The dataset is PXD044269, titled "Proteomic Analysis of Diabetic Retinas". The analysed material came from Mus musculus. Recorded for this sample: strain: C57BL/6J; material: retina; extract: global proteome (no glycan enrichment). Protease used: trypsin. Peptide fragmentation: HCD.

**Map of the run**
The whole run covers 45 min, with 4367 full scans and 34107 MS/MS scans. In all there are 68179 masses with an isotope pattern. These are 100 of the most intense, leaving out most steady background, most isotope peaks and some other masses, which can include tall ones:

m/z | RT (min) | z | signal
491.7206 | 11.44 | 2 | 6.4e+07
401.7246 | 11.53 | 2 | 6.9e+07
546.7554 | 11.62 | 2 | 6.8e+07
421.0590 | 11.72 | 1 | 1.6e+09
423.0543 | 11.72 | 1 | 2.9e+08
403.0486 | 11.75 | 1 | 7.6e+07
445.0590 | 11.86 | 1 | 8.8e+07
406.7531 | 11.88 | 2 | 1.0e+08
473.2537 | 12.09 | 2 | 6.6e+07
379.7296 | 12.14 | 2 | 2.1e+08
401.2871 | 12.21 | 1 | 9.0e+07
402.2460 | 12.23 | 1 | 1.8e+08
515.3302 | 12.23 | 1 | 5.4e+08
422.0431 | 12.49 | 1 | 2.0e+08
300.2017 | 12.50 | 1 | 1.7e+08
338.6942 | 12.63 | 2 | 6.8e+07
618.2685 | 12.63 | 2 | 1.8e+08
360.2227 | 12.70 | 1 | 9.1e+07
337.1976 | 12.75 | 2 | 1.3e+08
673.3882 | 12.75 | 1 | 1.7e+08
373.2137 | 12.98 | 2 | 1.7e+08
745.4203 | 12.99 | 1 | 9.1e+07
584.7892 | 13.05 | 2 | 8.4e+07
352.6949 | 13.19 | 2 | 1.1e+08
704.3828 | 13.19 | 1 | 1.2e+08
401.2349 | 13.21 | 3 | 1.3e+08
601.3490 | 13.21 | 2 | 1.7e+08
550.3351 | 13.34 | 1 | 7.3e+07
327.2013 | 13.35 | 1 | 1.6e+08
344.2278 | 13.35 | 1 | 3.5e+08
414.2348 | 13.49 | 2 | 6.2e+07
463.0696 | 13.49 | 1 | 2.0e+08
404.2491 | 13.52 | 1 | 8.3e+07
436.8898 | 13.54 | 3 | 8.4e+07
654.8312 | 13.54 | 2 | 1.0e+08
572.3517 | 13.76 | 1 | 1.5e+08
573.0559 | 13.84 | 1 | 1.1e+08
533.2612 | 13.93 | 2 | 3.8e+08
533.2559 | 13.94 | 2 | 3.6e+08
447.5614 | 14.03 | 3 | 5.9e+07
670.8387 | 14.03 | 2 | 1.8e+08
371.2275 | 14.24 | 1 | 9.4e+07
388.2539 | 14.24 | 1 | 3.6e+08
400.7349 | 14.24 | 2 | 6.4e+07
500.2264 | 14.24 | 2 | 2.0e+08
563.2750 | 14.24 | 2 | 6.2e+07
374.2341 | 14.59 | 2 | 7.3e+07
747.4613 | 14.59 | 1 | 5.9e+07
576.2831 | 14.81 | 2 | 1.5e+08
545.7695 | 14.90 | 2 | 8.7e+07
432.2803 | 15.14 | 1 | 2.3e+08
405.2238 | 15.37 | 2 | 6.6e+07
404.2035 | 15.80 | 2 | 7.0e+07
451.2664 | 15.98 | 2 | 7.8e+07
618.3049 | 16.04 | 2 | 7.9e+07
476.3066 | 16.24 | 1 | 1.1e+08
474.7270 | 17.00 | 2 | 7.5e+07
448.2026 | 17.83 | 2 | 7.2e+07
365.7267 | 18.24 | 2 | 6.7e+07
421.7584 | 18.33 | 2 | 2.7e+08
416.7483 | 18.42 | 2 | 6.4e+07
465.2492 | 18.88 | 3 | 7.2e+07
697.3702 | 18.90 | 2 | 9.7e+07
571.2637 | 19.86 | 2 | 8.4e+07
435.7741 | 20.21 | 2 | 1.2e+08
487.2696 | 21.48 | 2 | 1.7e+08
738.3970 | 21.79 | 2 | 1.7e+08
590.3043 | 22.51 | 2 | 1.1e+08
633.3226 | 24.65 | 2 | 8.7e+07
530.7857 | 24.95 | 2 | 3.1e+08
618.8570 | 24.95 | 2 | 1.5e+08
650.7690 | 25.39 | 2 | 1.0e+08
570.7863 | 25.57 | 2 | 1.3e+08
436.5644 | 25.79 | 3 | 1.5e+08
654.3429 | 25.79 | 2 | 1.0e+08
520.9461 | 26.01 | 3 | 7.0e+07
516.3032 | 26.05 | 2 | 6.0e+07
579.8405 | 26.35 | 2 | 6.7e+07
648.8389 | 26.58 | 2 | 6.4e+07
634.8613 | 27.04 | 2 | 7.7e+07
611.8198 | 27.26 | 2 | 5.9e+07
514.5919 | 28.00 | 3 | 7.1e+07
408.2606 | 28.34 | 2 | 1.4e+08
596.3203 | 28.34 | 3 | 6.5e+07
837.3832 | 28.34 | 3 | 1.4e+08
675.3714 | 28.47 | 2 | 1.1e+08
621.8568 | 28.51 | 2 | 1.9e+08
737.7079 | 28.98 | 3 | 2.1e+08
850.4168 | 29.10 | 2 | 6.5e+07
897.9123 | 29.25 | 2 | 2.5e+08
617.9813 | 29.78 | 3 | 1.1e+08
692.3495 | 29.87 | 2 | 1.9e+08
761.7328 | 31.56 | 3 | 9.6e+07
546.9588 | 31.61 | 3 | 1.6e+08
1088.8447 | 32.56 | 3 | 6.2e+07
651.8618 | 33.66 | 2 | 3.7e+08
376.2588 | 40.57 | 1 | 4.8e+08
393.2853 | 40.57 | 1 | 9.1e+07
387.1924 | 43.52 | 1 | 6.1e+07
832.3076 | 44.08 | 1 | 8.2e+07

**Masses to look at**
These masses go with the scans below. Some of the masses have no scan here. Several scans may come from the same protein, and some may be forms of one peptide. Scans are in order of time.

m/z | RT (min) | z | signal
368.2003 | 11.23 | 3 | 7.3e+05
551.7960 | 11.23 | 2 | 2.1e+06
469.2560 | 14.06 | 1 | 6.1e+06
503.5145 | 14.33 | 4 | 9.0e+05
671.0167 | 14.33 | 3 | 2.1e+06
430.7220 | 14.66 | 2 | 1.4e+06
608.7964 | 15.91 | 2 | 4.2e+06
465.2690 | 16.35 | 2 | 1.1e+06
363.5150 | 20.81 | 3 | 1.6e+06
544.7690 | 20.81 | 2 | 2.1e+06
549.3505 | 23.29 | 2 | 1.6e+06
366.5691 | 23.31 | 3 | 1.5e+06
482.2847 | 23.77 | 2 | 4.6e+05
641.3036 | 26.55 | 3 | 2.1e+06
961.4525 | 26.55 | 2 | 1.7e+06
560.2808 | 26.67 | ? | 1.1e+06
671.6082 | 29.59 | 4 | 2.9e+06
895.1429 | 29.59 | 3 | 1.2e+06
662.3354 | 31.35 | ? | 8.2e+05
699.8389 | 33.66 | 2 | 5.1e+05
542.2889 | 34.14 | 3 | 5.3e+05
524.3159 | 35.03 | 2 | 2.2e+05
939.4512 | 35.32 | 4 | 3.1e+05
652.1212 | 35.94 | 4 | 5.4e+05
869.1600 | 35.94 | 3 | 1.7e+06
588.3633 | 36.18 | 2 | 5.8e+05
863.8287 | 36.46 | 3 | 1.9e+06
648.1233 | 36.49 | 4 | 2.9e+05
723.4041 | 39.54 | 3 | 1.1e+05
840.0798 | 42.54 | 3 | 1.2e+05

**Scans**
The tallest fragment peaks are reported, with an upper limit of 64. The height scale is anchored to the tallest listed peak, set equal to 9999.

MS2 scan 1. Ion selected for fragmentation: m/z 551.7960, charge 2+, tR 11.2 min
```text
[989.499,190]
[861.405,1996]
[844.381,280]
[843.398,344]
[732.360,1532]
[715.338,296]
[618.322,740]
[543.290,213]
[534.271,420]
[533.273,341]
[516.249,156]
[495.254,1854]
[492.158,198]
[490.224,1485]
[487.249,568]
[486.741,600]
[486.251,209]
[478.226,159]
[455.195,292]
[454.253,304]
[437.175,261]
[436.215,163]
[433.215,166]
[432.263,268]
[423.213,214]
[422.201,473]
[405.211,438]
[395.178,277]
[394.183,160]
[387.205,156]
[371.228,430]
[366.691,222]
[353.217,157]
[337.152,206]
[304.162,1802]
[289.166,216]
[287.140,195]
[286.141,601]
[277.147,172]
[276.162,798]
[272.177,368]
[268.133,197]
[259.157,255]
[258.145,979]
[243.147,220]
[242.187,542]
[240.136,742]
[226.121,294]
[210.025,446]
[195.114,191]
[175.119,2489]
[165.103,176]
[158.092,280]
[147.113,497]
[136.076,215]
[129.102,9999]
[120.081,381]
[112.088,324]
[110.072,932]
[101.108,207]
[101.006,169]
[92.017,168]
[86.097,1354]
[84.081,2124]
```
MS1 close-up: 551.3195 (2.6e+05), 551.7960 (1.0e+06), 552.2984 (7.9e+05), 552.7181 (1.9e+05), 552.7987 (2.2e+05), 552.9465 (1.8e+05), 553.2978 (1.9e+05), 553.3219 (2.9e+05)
Ions assigned:
y(1) +R 175.119
y(2) +E 304.162
y(4) +GE 490.224
y(5) +K 618.322
y(6) +N 732.360
y(6)++ 366.691
y(7) +E 861.405
y(8) +K 989.499
y(8)++ 495.254
b(2) +IK 242.187
b(3) +E 371.228
y(1)-NH3 158.092
y(6)-NH3 715.338
y(7)-H2O 843.398
y(7)-NH3 844.381
y(7)-H2O++ 422.201
y(8)-H2O++ 486.251
y(8)-NH3++ 486.741
b(3)-H2O 353.217
precursor-NH3++ 543.290
int(KE-H2O) 240.136
int(NK) 243.147
int(KE) 258.145
K-NH3 immonium 84.081
L/I immonium 86.097
K immonium 101.108
R-NH3 immonium 112.088
Proposed peptide: IKENKGEER
P(correct): 0.99
Source protein: Hexokinase-2 (Hk2, O08528)

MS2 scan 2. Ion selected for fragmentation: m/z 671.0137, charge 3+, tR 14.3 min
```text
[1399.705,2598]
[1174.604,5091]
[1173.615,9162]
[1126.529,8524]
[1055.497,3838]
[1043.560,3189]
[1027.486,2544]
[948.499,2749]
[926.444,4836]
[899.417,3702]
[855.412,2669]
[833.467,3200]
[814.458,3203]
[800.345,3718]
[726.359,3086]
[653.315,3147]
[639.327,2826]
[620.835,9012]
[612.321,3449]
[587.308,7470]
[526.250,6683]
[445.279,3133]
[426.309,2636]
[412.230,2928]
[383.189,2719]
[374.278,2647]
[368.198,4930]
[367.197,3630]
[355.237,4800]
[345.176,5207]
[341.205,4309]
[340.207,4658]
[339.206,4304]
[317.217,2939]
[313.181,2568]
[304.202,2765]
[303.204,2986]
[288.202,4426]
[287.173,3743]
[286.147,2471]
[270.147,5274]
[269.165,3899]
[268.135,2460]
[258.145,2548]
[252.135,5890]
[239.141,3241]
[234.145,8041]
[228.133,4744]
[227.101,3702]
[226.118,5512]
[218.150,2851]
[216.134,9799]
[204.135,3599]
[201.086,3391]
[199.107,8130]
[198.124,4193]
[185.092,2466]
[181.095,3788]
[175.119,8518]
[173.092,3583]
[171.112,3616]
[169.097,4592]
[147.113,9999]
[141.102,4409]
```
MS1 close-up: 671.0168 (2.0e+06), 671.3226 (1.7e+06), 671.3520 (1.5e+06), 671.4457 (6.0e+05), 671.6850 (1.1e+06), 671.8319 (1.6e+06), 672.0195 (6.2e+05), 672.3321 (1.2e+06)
Ions assigned:
y(1) +K 147.113
y(3) +VK 374.278
y(7) 833.467
y(8) +D 948.499
y(10) +PQ 1173.615
y(10)++ 587.308
y(12) +PE 1399.705
b(2) +AP 169.097
b(3) +T 270.147
b(3)-H2O 252.135
a(2) 141.102
int(SKE) 345.176
Proposed peptide: APTAALSPEPQDSKEDVKK
P(correct): 0.90
Source protein: Scaffold attachment factor B1 (Safb, D3YXK2) (or a close relative)

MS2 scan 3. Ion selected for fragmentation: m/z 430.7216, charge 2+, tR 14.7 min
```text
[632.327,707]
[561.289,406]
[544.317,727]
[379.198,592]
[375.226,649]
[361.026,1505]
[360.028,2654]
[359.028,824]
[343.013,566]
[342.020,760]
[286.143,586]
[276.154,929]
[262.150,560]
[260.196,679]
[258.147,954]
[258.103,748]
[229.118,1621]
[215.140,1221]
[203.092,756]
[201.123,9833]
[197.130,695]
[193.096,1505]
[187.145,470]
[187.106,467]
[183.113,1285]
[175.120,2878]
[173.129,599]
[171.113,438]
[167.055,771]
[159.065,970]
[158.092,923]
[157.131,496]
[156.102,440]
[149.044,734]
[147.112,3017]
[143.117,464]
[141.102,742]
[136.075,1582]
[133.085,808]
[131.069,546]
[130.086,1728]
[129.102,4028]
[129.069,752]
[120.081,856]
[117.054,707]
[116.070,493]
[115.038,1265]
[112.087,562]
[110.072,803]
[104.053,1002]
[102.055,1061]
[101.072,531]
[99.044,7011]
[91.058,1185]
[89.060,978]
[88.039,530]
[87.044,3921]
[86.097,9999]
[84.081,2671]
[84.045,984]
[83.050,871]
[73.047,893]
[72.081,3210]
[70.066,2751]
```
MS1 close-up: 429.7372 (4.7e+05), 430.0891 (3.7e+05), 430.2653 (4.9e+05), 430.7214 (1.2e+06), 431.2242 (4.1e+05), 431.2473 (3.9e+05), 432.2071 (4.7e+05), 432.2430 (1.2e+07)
Ions assigned:
y(1) +K 147.112
y(2) +E 276.154
y(3) +V 375.226
y(5) +GE 561.289
y(6) +A 632.327
b(2) +DL 229.118
y(1)-H2O 129.102
y(1)-NH3 130.086
y(2)-H2O 258.147
a(1) 88.039
a(2) 201.123
V immonium 72.081
E-H2O immonium 84.045
K-NH3 immonium 84.081
L/I immonium 86.097
E immonium 102.055
Proposed peptide: DLAGEVEK
P(correct): 0.98
Source protein: AP-1 complex subunit gamma-1 (Ap1g1, P22892)

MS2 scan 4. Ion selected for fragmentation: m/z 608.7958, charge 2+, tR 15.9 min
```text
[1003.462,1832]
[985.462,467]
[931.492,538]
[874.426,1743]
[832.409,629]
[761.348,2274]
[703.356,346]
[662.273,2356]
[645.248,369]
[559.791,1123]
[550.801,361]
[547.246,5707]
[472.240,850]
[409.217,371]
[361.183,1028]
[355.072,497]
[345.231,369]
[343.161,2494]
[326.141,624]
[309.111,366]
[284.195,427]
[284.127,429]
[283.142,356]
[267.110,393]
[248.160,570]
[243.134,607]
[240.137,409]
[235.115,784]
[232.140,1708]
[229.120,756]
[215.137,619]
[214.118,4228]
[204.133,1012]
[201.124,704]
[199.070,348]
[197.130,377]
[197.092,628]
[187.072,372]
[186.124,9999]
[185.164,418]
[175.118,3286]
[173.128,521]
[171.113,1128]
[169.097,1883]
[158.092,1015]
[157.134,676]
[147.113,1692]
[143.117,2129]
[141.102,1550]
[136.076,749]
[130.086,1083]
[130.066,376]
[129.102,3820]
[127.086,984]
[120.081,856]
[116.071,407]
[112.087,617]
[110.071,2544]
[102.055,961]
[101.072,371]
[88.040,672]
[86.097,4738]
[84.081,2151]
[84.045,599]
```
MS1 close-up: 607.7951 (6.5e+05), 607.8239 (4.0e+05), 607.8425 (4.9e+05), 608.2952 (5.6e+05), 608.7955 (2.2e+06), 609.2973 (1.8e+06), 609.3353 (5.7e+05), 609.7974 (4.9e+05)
Ions assigned:
y(1) +R 175.118
y(2) +G 232.140
y(3) +E 361.183
y(5) +GE 547.246
y(6) +D 662.273
y(7) +V 761.348
y(8) +L 874.426
y(9) +E 1003.462
b(2) +NV 214.118
b(3) +E 343.161
y(1)-NH3 158.092
y(6)-NH3 645.248
b(2)-NH3 197.092
a(2) 186.124
int(GE) 187.072
int(VE-CO) 201.124
int(EL-CO) 215.137
int(VE) 229.120
int(EL) 243.134
E-H2O immonium 84.045
L/I immonium 86.097
D immonium 88.040
E immonium 102.055
R-NH3 immonium 112.087
Proposed peptide: NVELVDGEEGR
P(correct): 0.99
Source protein: Hexokinase-2 (Hk2, O08528)

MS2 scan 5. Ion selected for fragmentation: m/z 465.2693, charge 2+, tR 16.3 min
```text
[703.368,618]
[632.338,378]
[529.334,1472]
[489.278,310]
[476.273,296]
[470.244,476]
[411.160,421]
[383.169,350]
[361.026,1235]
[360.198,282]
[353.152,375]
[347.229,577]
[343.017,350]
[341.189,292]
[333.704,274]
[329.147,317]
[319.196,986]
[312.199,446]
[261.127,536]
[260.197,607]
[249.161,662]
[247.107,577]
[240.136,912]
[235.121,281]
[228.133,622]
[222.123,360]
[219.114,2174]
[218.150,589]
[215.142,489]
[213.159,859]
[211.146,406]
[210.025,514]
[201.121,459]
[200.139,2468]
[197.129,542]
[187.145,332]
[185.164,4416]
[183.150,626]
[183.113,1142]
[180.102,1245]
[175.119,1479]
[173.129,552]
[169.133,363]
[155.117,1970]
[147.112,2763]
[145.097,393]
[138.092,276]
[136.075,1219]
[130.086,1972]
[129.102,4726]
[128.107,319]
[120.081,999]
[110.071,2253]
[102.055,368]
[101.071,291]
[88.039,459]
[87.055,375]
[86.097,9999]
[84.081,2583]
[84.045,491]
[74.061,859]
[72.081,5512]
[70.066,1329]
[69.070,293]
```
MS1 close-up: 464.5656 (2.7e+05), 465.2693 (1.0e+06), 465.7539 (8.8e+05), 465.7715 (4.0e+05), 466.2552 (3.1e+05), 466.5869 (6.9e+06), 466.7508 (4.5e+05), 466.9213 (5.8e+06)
Ions assigned:
y(1) +K 147.112
y(2) +L 260.197
y(3) +S 347.229
y(4) +E 476.273
b(2) +(pyro)-QK 240.136
y(1)-H2O 129.102
y(1)-NH3 130.086
b(2)-H2O 222.123
a(1) 84.045
T immonium 74.061
K-NH3 immonium 84.081
L/I immonium 86.097
Q immonium 101.071
E immonium 102.055
Proposed peptide: (pyro)-QKTLESLK
P(correct): 0.99
Source protein: Hexokinase-2 (Hk2, O08528)

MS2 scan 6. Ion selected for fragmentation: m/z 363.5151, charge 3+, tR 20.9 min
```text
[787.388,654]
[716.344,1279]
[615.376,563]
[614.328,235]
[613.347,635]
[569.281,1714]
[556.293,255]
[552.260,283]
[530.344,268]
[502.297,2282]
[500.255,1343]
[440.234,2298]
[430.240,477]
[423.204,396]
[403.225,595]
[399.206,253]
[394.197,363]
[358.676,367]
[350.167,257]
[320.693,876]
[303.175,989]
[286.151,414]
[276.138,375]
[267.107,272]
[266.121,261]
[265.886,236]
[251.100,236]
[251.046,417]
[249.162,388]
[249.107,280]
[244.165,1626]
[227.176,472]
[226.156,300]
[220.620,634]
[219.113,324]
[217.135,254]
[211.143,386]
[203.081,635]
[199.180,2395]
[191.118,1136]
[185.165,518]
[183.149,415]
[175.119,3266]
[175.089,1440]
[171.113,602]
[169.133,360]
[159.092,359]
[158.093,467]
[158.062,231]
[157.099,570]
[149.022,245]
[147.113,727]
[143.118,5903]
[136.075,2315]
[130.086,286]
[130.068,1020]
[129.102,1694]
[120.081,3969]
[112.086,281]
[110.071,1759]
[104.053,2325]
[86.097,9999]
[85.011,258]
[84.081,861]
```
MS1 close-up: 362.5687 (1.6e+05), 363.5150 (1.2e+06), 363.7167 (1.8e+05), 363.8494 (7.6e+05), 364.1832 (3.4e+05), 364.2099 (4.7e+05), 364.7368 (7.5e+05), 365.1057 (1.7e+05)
Ions assigned:
y(1) +R 175.119
y(2) +Q 303.175
y(3) +H 440.234
y(3)++ 220.620
y(4) +E 569.281
y(5) +F 716.344
y(5)++ 358.676
y(6) +A 787.388
y(6)++ 394.197
b(2) +GL 171.113
y(1)-NH3 158.093
y(2)-NH3 286.151
y(3)-NH3 423.204
y(4)-NH3 552.260
y(4)-H2O++ 276.138
y(5)-NH3++ 350.167
a(2) 143.118
int(AF-CO) 191.118
int(AF) 219.113
int(EH) 267.107
L/I immonium 86.097
M immonium 104.053
H immonium 110.071
R-NH3 immonium 112.086
F immonium 120.081
Proposed peptide: GLMAFEHQR
P(correct): 0.99
Source protein: Neutral alpha-glucosidase AB (Ganab, Q8BHN3)

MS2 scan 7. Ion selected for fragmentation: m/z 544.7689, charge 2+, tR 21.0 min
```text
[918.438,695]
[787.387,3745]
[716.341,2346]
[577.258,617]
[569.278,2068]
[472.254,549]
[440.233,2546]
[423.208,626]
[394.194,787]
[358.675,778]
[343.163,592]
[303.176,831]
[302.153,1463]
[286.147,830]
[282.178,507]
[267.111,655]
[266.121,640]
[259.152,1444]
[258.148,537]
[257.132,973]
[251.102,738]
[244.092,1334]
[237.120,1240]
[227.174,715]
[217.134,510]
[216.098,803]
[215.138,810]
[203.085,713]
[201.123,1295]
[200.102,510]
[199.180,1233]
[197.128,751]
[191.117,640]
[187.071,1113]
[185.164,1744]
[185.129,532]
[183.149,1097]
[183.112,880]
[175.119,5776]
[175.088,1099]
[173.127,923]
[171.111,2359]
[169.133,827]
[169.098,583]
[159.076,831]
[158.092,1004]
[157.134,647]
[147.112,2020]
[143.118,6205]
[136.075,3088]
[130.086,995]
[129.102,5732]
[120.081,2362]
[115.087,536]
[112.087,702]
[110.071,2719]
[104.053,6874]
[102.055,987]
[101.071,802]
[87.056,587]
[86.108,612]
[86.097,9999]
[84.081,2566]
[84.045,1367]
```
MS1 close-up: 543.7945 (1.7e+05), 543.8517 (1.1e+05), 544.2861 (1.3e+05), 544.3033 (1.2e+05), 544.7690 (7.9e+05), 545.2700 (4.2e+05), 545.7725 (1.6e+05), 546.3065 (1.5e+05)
The same neutral mass as scan 6, at another charge and at about the same time. The peaks in common include scan 6's y(1), y(2), y(3), y(4), y(5), y(5)++, y(6) and y(6)++.
Ions assigned:
y(1) +R 175.119
y(2) +Q 303.176
y(3) +H 440.233
y(4) +E 569.278
y(5) +F 716.341
y(5)++ 358.675
y(6) +A 787.387
y(6)++ 394.194
y(7) +M 918.438
b(2) +GL 171.111
b(3) +M 302.153
y(1)-NH3 158.092
y(2)-NH3 286.147
y(3)-NH3 423.208
a(2) 143.118
int(MA-CO) 175.088
int(MA) 203.085
E-H2O immonium 84.045
L/I immonium 86.097
Q immonium 101.071
E immonium 102.055
M immonium 104.053
H immonium 110.071
R-NH3 immonium 112.087
F immonium 120.081
Proposed peptide: GLMAFEHQR
P(correct): 0.99
Source protein: Neutral alpha-glucosidase AB (Ganab, Q8BHN3)

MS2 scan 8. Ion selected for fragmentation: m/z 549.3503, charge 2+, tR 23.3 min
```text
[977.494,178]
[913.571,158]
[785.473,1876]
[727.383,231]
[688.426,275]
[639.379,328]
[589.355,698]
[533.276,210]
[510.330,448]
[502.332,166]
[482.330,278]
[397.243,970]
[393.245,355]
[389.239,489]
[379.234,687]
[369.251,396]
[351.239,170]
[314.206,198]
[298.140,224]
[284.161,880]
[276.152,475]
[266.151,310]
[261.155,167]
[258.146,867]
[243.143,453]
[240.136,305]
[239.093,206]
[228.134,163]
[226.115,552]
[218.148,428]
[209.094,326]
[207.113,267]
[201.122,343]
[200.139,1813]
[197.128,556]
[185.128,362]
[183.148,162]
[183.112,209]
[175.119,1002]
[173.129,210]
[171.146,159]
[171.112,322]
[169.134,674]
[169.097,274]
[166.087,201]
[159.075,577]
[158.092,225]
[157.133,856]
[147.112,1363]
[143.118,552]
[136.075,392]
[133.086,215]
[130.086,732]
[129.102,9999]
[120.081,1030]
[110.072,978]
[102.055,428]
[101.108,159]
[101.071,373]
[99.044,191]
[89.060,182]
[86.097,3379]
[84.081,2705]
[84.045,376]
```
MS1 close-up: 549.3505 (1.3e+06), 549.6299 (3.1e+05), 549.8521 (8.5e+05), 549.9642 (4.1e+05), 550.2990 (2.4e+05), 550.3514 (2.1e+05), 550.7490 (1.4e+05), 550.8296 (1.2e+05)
Ions assigned:
y(1) +K 147.112
y(2) +E 276.152
y(3) +L 389.239
y(4) +L 502.332
y(5) +S 589.355
y(6) +V 688.426
y(7) +P 785.473
y(7)++ 393.245
y(8) +K 913.571
b(2) +IA 185.128
y(1)-H2O 129.102
y(1)-NH3 130.086
y(2)-H2O 258.146
a(2) 157.133
int(PVS-H2O) 266.151
int(PVS) 284.161
int(SLL) 314.206
int(PVSL) 397.243
int(PVSLL) 510.330
E-H2O immonium 84.045
K-NH3 immonium 84.081
L/I immonium 86.097
K immonium 101.108
E immonium 102.055
Proposed peptide: IAKPVSLLEK
P(correct): 0.99
Source protein: Myc box-dependent-interacting protein 1 (Bin1, O08539)

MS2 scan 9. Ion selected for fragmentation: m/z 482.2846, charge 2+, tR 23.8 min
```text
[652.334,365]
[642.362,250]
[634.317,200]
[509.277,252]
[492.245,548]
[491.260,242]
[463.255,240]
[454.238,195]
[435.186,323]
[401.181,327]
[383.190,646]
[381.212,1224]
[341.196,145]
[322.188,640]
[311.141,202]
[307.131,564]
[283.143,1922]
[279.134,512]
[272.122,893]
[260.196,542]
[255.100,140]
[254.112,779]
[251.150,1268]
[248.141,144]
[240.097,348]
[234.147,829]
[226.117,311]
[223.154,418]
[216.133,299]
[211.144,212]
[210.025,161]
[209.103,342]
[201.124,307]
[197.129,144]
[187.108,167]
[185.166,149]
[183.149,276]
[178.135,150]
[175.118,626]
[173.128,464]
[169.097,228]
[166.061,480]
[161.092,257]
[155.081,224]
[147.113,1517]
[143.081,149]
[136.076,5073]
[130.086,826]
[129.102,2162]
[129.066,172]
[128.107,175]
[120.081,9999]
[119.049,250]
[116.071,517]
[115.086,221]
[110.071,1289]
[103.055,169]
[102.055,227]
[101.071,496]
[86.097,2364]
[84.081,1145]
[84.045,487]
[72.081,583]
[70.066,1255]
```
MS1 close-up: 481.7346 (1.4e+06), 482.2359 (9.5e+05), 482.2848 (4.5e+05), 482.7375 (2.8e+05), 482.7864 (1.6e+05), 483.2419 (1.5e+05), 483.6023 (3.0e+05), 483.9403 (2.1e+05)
Ions assigned: no assignments
Proposed peptide: unidentified

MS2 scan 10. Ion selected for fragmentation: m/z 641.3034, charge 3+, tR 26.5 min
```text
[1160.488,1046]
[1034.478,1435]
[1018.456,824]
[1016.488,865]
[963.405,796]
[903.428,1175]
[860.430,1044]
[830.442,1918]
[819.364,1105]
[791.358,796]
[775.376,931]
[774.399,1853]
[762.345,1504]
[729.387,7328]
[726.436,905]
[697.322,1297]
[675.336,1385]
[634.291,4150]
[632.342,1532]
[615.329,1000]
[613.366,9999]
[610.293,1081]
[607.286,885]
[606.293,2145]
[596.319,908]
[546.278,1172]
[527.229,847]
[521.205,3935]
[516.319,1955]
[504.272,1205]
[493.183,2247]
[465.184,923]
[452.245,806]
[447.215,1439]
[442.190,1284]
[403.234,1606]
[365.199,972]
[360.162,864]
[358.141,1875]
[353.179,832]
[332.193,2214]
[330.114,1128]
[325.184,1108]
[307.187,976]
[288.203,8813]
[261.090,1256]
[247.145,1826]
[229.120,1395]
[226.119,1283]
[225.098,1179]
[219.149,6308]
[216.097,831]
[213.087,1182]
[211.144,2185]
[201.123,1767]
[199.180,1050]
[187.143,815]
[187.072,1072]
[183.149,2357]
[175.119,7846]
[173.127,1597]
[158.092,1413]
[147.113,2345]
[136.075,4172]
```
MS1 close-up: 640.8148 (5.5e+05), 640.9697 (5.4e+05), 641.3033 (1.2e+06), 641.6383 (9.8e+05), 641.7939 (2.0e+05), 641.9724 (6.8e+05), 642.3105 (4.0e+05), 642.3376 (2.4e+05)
Ions assigned:
y(1) +R 175.119
y(2) +I 288.203
y(3) +D 403.234
y(4) +T 504.272
y(5) +Q 632.342
y(6) +P 729.387
y(6)++ 365.199
y(7) +T 830.442
y(9) +GE 1016.488
b(3) +M(ox)LD(-h2o) 358.141
b(4) +Y 521.205
b(5) +L 634.291
b(6) +Q 762.345
b(7) +G 819.364
y(1)-NH3 158.092
a(5) 606.293
int(PQTD) 442.190
Y immonium 136.075
Proposed peptide: M(ox)LD(-h2o)YLQGSGETPQTDIR
P(correct): 0.85
Source protein: Neutral alpha-glucosidase AB (Ganab, Q8BHN3)

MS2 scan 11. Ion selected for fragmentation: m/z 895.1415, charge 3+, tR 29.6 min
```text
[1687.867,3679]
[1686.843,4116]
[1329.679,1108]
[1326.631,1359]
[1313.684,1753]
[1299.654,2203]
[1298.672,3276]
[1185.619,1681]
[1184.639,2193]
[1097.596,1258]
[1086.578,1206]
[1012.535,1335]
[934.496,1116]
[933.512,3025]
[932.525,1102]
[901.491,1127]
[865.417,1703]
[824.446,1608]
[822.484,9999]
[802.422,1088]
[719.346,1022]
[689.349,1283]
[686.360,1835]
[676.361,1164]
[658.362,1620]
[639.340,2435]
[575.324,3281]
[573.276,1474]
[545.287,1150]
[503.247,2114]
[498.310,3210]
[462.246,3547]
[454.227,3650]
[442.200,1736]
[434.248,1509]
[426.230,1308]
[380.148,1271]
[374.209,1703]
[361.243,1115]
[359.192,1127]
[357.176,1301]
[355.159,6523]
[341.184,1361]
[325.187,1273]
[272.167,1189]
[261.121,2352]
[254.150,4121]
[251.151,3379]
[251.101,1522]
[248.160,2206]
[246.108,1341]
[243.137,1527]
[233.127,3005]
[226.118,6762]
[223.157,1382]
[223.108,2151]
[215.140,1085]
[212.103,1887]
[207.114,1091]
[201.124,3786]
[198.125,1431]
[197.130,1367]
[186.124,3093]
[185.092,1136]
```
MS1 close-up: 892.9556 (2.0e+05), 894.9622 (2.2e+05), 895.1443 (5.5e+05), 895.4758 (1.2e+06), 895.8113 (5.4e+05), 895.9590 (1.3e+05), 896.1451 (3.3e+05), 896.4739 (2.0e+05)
Ions assigned:
y(2) +TK 248.160
y(3) +I 361.243
y(4) +H 498.310
y(7) +PNL 822.484
y(9) +FQ 1097.596
y(10) +S 1184.639
y(11) +E 1313.684
b(2) +LS 201.124
b(4) +AS 359.192
y(8)-H2O 932.525
y(8)-NH3 933.512
b(3)-H2O 254.150
b(4)-H2O 341.184
int(SAS) 246.108
int(PNL) 325.187
int(PQE) 355.159
int(QEV) 357.176
int(PYL) 374.209
int(PQEV) 454.227
int(PNLH) 462.246
int(PYLE) 503.247
int(PQEVGK) 639.340
Proposed peptide: LSASPQEVGKPYLESFQPNLHITK
P(correct): 0.90
Source protein: Reticulon-4 (Rtn4, Q99P72)

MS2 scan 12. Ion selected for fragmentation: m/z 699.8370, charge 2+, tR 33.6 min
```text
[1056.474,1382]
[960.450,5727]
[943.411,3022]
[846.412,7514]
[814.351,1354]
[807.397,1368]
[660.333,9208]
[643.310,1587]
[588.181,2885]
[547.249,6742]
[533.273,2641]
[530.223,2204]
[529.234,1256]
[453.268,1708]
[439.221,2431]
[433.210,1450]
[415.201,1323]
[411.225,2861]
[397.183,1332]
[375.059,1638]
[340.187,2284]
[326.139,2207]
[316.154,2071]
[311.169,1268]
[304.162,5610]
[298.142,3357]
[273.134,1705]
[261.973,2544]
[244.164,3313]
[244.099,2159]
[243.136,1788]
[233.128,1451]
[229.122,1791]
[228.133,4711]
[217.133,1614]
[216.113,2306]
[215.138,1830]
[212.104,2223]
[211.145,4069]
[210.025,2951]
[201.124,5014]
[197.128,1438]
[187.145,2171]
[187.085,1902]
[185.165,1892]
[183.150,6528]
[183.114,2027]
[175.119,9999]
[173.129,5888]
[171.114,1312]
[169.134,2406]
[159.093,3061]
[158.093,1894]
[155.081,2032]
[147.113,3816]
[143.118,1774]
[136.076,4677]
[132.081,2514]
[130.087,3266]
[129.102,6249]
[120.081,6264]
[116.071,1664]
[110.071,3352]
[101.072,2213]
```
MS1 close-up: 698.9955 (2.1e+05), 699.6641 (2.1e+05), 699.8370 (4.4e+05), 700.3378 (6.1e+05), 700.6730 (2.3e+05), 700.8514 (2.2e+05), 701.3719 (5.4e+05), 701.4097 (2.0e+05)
Ions assigned:
y(1) +R 175.119
y(2) +E 304.162
y(3) +E 433.210
y(4) +N 547.249
y(5) +L 660.333
y(6) +W 846.412
y(7) +N 960.450
b(3) +(pyro)-QDV 326.139
b(4) +L 439.221
y(1)-NH3 158.093
y(3)-H2O 415.201
y(4)-H2O 529.234
y(4)-NH3 530.223
y(5)-NH3 643.310
a(3) 298.142
a(4) 411.225
Q immonium 101.072
W immonium 159.093
Proposed peptide: (pyro)-QDVLNWLNEER
P(correct): 0.99
Source protein: Serine/threonine-protein phosphatase 6 regulatory subunit 3 (Ppp6r3, Q922D4)

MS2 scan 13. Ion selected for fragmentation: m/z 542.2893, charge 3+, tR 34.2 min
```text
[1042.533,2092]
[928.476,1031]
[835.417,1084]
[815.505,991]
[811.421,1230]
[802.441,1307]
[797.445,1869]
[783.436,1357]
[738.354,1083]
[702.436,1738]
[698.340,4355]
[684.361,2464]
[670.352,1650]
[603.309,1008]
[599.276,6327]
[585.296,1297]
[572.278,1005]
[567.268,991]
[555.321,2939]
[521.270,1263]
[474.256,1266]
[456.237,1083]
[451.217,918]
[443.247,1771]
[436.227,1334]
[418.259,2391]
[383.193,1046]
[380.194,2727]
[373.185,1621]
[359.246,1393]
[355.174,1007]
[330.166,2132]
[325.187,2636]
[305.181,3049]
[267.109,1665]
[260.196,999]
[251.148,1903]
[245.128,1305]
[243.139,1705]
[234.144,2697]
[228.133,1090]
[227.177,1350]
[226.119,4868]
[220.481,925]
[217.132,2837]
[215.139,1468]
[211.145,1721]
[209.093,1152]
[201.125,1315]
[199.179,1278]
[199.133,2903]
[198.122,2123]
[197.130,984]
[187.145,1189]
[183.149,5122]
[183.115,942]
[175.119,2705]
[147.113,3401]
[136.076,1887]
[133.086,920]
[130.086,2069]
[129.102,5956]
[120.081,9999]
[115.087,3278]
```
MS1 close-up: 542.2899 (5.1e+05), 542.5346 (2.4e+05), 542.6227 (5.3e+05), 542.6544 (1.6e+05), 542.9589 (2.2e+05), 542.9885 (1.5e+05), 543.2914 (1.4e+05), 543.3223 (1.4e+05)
Ions assigned:
y(1) +K 147.113
y(2) +S 234.144
y(3) +A 305.181
y(4) +L 418.259
y(5) +H 555.321
y(6) +E 684.361
y(7) +L 797.445
y(8) +M 928.476
y(9) +N 1042.533
b(2) +FP 245.128
b(3) +Q 373.185
y(1)-H2O 129.102
y(1)-NH3 130.086
y(4)-NH3++ 201.125
y(8)-NH3++ 456.237
b(3)-H2O 355.174
a(2) 217.132
int(PLN) 325.187
F immonium 120.081
Proposed peptide: FPQPLNMLEHLASK
P(correct): 0.99
Source protein: Neutral alpha-glucosidase AB (Ganab, Q8BHN3)

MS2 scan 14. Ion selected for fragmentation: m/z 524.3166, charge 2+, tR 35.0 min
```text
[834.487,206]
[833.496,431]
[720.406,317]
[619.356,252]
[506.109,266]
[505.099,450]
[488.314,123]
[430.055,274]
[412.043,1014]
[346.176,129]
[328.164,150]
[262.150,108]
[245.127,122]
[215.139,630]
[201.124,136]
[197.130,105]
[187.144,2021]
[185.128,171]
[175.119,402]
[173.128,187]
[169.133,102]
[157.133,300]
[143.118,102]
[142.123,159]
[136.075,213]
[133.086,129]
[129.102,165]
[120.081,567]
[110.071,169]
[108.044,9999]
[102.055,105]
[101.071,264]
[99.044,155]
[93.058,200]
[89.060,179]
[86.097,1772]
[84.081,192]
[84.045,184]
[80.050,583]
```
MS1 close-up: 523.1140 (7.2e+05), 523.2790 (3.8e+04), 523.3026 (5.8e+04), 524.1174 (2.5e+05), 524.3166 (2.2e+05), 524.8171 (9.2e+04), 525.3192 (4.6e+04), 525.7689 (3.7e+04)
Ions assigned:
y(1) +R 175.119
y(2) +S 262.150
y(4) +LL 488.314
y(5) +M 619.356
y(6) +T 720.406
y(7) +L 833.496
b(2) +TI 215.139
y(2)-NH3 245.127
b(2)-H2O 197.130
a(2) 187.144
L/I immonium 86.097
Proposed peptide: TILTMLLSR
P(correct): 0.99
Source protein: Cullin-9 (Cul9, Q80TT8)

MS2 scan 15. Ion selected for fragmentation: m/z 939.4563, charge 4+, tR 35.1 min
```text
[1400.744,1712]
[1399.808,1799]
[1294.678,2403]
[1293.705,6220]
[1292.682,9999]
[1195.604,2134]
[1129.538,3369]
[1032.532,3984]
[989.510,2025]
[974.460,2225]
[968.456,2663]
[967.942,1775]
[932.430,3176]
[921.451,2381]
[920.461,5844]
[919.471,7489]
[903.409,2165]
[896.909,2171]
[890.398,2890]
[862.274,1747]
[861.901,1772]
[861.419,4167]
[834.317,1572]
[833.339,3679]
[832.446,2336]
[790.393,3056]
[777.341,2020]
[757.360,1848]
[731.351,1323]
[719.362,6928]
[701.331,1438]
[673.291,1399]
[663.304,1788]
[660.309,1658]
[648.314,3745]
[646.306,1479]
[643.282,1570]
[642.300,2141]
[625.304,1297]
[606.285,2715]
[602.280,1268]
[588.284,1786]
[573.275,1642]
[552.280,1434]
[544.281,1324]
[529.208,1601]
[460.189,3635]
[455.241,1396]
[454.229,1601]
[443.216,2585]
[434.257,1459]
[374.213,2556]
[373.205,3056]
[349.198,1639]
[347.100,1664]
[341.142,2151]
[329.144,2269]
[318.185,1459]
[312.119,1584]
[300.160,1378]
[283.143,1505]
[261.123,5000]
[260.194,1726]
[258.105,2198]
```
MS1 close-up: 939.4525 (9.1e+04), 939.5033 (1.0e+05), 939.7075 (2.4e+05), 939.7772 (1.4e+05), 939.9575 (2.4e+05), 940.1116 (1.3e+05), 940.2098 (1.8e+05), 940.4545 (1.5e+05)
Ions assigned:
y(2) +IK 260.194
y(6) 719.362
y(7) +I 832.446
y(8) +S 919.471
y(11) +PYI 1292.682
b(7) 777.341
b(8) +I 890.398
b(16)++ 896.909
b(17)++ +A 932.430
b(18)++ +A 967.942
b(20)+++ +QE 731.351
b(10)-H2O 1129.538
int(AQE) 329.144
int(AC(cam)D) 347.100
Proposed peptide: TSDSKEEIKEPESFNAAAQEAEAPYISIAC(cam)DLIK
P(correct): 0.90
Source protein: Reticulon-4 (Rtn4, Q99P72)

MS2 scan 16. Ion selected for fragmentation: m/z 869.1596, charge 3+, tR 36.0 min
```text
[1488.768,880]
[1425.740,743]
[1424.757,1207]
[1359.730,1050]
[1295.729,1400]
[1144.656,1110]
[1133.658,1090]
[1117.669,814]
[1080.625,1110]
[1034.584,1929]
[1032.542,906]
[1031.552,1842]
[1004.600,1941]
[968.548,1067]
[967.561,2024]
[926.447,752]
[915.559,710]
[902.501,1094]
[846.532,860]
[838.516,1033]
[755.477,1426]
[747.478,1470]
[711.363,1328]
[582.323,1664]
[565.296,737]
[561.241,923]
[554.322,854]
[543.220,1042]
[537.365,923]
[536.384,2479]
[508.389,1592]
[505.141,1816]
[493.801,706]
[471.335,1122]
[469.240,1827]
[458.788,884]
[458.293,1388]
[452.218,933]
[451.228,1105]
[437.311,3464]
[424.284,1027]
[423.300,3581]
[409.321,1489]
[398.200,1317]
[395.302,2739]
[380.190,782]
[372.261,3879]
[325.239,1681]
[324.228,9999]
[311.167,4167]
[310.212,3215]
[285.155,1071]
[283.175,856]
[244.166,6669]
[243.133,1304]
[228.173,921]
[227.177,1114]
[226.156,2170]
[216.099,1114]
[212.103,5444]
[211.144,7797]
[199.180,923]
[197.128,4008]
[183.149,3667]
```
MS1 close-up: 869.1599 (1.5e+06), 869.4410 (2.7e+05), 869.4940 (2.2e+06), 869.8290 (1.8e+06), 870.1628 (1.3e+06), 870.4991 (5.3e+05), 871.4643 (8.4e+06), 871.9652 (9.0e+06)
Ions assigned:
y(2) +PK 244.166
y(3) +K 372.261
y(4) +V 471.335
y(7) +GNI 755.477
y(8) +M(ox) 902.501
y(9) +E 1031.552
y(10) +I 1144.656
y(12) +SQ 1359.730
y(13) +E 1488.768
b(2) +VP 197.128
b(3) +L 310.212
b(4) +L 423.300
b(5) +L 536.384
b(7) +PN 747.478
b(8) +V 846.532
b(10) +SA 1004.600
y(2)-H2O 226.156
y(8)-CH4SO 838.516
y(9)-CH4SO 967.561
y(12)-CH4SO 1295.729
b(9)-H2O 915.559
a(4) 395.302
a(5) 508.389
int(GNI) 285.155
int(PLL) 324.228
int(PNVS) 398.200
int(PLLL) 437.311
int(PNVSA) 469.240
int(PNVSAL) 582.323
Proposed peptide: VPLLLPNVSALESQIEM(ox)GNIVKPK
P(correct): 0.99
Source protein: Reticulon-4 (Rtn4, Q99P72)

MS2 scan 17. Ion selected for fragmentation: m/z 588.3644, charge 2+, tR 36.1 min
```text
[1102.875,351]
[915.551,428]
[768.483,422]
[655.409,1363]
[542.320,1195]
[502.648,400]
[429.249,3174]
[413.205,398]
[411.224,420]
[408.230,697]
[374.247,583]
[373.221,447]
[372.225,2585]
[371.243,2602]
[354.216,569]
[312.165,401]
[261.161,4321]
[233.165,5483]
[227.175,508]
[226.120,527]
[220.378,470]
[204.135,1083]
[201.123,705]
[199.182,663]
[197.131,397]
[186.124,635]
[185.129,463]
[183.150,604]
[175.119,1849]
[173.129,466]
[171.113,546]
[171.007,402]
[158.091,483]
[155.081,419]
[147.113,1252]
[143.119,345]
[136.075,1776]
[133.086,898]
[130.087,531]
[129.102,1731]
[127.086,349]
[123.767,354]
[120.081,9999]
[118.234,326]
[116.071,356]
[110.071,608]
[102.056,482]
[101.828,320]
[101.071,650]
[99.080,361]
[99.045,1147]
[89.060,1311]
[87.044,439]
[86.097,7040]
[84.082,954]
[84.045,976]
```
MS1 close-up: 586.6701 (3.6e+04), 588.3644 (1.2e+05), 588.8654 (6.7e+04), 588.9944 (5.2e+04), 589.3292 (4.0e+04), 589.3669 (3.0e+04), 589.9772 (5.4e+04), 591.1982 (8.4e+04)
Ions assigned:
y(1) +K 147.113
y(2) +G 204.135
y(4) +PA 372.225
y(5) +G 429.249
y(6) +L 542.320
y(7) +L 655.409
y(8) +L 768.483
y(9) +F 915.551
b(2) +FL 261.161
b(3) +F 408.230
y(1)-H2O 129.102
y(1)-NH3 130.087
y(2)-H2O 186.124
y(4)-H2O 354.216
a(2) 233.165
int(GP-CO) 127.086
int(LG-CO) 143.119
int(GP) 155.081
int(LG) 171.113
int(LL-CO) 199.182
int(GPA) 226.120
int(LL) 227.175
int(LFL) 374.247
K-NH3 immonium 84.082
L/I immonium 86.097
F immonium 120.081
Proposed peptide: FLFLLLGPAGK
P(correct): 0.99
Source protein: Sodium bicarbonate cotransporter 3 (Slc4a7, Q8BTY2)

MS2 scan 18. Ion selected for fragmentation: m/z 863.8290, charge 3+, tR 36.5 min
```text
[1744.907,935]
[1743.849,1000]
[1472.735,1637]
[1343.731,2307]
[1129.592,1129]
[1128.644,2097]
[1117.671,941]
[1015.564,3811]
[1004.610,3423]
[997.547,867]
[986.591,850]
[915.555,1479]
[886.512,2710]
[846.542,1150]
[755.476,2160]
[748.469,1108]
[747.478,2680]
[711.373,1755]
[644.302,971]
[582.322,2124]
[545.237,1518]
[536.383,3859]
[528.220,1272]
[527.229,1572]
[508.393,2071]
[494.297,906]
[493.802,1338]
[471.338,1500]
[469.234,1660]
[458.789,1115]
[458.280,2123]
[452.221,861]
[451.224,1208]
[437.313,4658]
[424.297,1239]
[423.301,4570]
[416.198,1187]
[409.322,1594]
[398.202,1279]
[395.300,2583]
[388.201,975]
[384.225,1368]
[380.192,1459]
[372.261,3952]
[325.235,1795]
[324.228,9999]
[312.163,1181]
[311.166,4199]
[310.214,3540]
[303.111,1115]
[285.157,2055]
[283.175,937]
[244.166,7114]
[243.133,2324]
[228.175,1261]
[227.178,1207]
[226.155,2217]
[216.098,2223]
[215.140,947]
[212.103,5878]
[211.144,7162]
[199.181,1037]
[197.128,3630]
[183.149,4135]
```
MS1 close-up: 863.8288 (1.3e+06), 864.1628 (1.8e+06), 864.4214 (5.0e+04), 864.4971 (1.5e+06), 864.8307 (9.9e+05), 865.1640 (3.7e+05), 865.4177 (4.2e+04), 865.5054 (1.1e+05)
Against scan 16, this peptide measures about 15.99 Da lighter. Shared peaks include that scan's b(5), b(7), b(8), b(10), y(2), y(3), y(4) and y(7). Shifted by that mass: that scan's y(8) to 886.512, y(9) to 1015.564, y(10) to 1128.644, y(12) to 1343.731.
Ions assigned:
y(2) +PK 244.166
y(3) +K 372.261
y(4) +V 471.338
y(7) +GNI 755.476
y(8) +M 886.512
y(9) +E 1015.564
y(10) +I 1128.644
y(12) +SQ 1343.731
b(2) +VP 197.128
b(3) +L 310.214
b(4) +L 423.301
b(5) +L 536.383
b(7) +PN 747.478
b(8) +V 846.542
b(10) +SA 1004.610
y(2)-H2O 226.155
y(9)-H2O 997.547
b(9)-H2O 915.555
b(10)-H2O 986.591
a(4) 395.300
int(GNI) 285.157
int(MGN) 303.111
int(PLL) 324.228
int(GNIV) 384.225
int(PNVS) 398.202
int(MGNI) 416.198
int(PLLL) 437.313
int(PNVSAL) 582.322
Proposed peptide: VPLLLPNVSALESQIEMGNIVKPK
P(correct): 0.98
Source protein: Reticulon-4 (Rtn4, Q99P72)

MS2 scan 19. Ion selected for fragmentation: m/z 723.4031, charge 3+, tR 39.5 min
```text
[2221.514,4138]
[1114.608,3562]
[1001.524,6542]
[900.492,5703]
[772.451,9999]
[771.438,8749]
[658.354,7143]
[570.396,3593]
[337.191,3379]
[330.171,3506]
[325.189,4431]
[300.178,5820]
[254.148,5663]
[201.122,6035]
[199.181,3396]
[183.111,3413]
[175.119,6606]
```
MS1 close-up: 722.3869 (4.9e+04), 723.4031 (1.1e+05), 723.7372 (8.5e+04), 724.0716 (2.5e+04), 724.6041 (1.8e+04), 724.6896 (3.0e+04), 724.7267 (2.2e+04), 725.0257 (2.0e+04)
Ions assigned:
y(1) +R 175.119
y(5) 658.354
y(6) +L 771.438
y(7) +E 900.492
y(8) +T 1001.524
y(9) +L 1114.608
b(2) +IS 201.122
b(3) +E 330.171
b(2)-H2O 183.111
int(PGV) 254.148
Proposed peptide: ISEPGVALTSVLTELQQNLR
P(correct): 0.90
Source protein: AP-4 complex subunit epsilon-1 (Ap4e1, Q80V94)

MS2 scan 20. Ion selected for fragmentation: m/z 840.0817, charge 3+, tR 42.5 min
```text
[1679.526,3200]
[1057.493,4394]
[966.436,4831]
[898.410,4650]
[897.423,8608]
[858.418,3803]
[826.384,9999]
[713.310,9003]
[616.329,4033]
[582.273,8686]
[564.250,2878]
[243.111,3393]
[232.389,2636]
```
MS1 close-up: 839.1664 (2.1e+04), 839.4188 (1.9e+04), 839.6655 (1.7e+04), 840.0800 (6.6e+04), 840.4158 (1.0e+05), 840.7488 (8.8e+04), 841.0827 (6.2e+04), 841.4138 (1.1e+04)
Ions assigned:
y(5) 616.329
y(7) +NQ 858.418
b(5) 582.273
b(6) +M 713.310
b(7) +I 826.384
b(8) +A 897.423
b(5)-H2O 564.250
Proposed peptide: (+26)-M(ox)IASHMIAC(cam)LFTELNQNQVQK
P(correct): 0.40
Source protein: Hexokinase-2 (Hk2, O08528), if the peptide is right

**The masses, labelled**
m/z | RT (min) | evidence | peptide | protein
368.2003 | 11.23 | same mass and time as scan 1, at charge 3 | IKENKGEER | Hk2
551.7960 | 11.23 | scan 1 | IKENKGEER | Hk2
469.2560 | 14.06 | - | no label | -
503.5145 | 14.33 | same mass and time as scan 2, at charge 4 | APTAALSPEPQDSKEDVKK | Safb (or a close relative)
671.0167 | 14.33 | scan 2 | APTAALSPEPQDSKEDVKK | Safb (or a close relative)
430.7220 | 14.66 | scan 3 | DLAGEVEK | Ap1g1
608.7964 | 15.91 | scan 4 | NVELVDGEEGR | Hk2
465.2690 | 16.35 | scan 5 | (pyro)-QKTLESLK | Hk2
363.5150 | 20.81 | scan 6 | GLMAFEHQR | Ganab
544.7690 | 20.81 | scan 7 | GLMAFEHQR | Ganab
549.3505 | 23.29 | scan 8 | IAKPVSLLEK | Bin1
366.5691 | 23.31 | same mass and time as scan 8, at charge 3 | IAKPVSLLEK | Bin1
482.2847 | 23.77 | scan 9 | no label | -
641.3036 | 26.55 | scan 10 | M(ox)LD(-h2o)YLQGSGETPQTDIR | Ganab
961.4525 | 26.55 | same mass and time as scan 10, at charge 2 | M(ox)LD(-h2o)YLQGSGETPQTDIR | Ganab
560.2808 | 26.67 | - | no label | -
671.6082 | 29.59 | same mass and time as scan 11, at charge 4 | LSASPQEVGKPYLESFQPNLHITK | Rtn4
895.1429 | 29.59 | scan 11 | LSASPQEVGKPYLESFQPNLHITK | Rtn4
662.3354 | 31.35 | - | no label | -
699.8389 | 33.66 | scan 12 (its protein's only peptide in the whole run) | (pyro)-QDVLNWLNEER | Ppp6r3 (rests on one peptide)
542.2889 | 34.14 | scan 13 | FPQPLNMLEHLASK | Ganab
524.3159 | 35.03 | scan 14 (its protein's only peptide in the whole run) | TILTMLLSR | Cul9 (rests on one peptide)
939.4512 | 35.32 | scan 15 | TSDSKEEIKEPESFNAAAQEAEAPYISIAC(cam)DLIK | Rtn4
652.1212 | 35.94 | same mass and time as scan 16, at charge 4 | VPLLLPNVSALESQIEM(ox)GNIVKPK | Rtn4
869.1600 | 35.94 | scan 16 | VPLLLPNVSALESQIEM(ox)GNIVKPK | Rtn4
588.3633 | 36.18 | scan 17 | FLFLLLGPAGK | Slc4a7
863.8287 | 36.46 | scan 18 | VPLLLPNVSALESQIEMGNIVKPK | Rtn4
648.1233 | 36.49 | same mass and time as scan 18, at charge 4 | VPLLLPNVSALESQIEMGNIVKPK | Rtn4
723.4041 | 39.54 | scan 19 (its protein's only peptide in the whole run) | ISEPGVALTSVLTELQQNLR | Ap4e1 (rests on one peptide)
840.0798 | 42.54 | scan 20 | (+26)-M(ox)IASHMIAC(cam)LFTELNQNQVQK (only a guess) | Hk2, if the peptide is right

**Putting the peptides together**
- Scans 1, 4 and 5: 3 peptides of Hexokinase-2 (Hk2, O08528). These scans cover residues 397-405, 471-478 and 692-702 of its 917 residues. Scan 20 may belong here too.
- Scans 6, 7, 10 and 13: 3 peptides of Neutral alpha-glucosidase AB (Ganab, Q8BHN3). These scans cover residues 174-182, 338-354 and 446-459 of its 944 residues.
- Scans 11, 15, 16 and 18: 3 peptides of Reticulon-4 (Rtn4, Q99P72). These scans cover residues 648-681, 765-788 and 918-941 of its 1162 residues.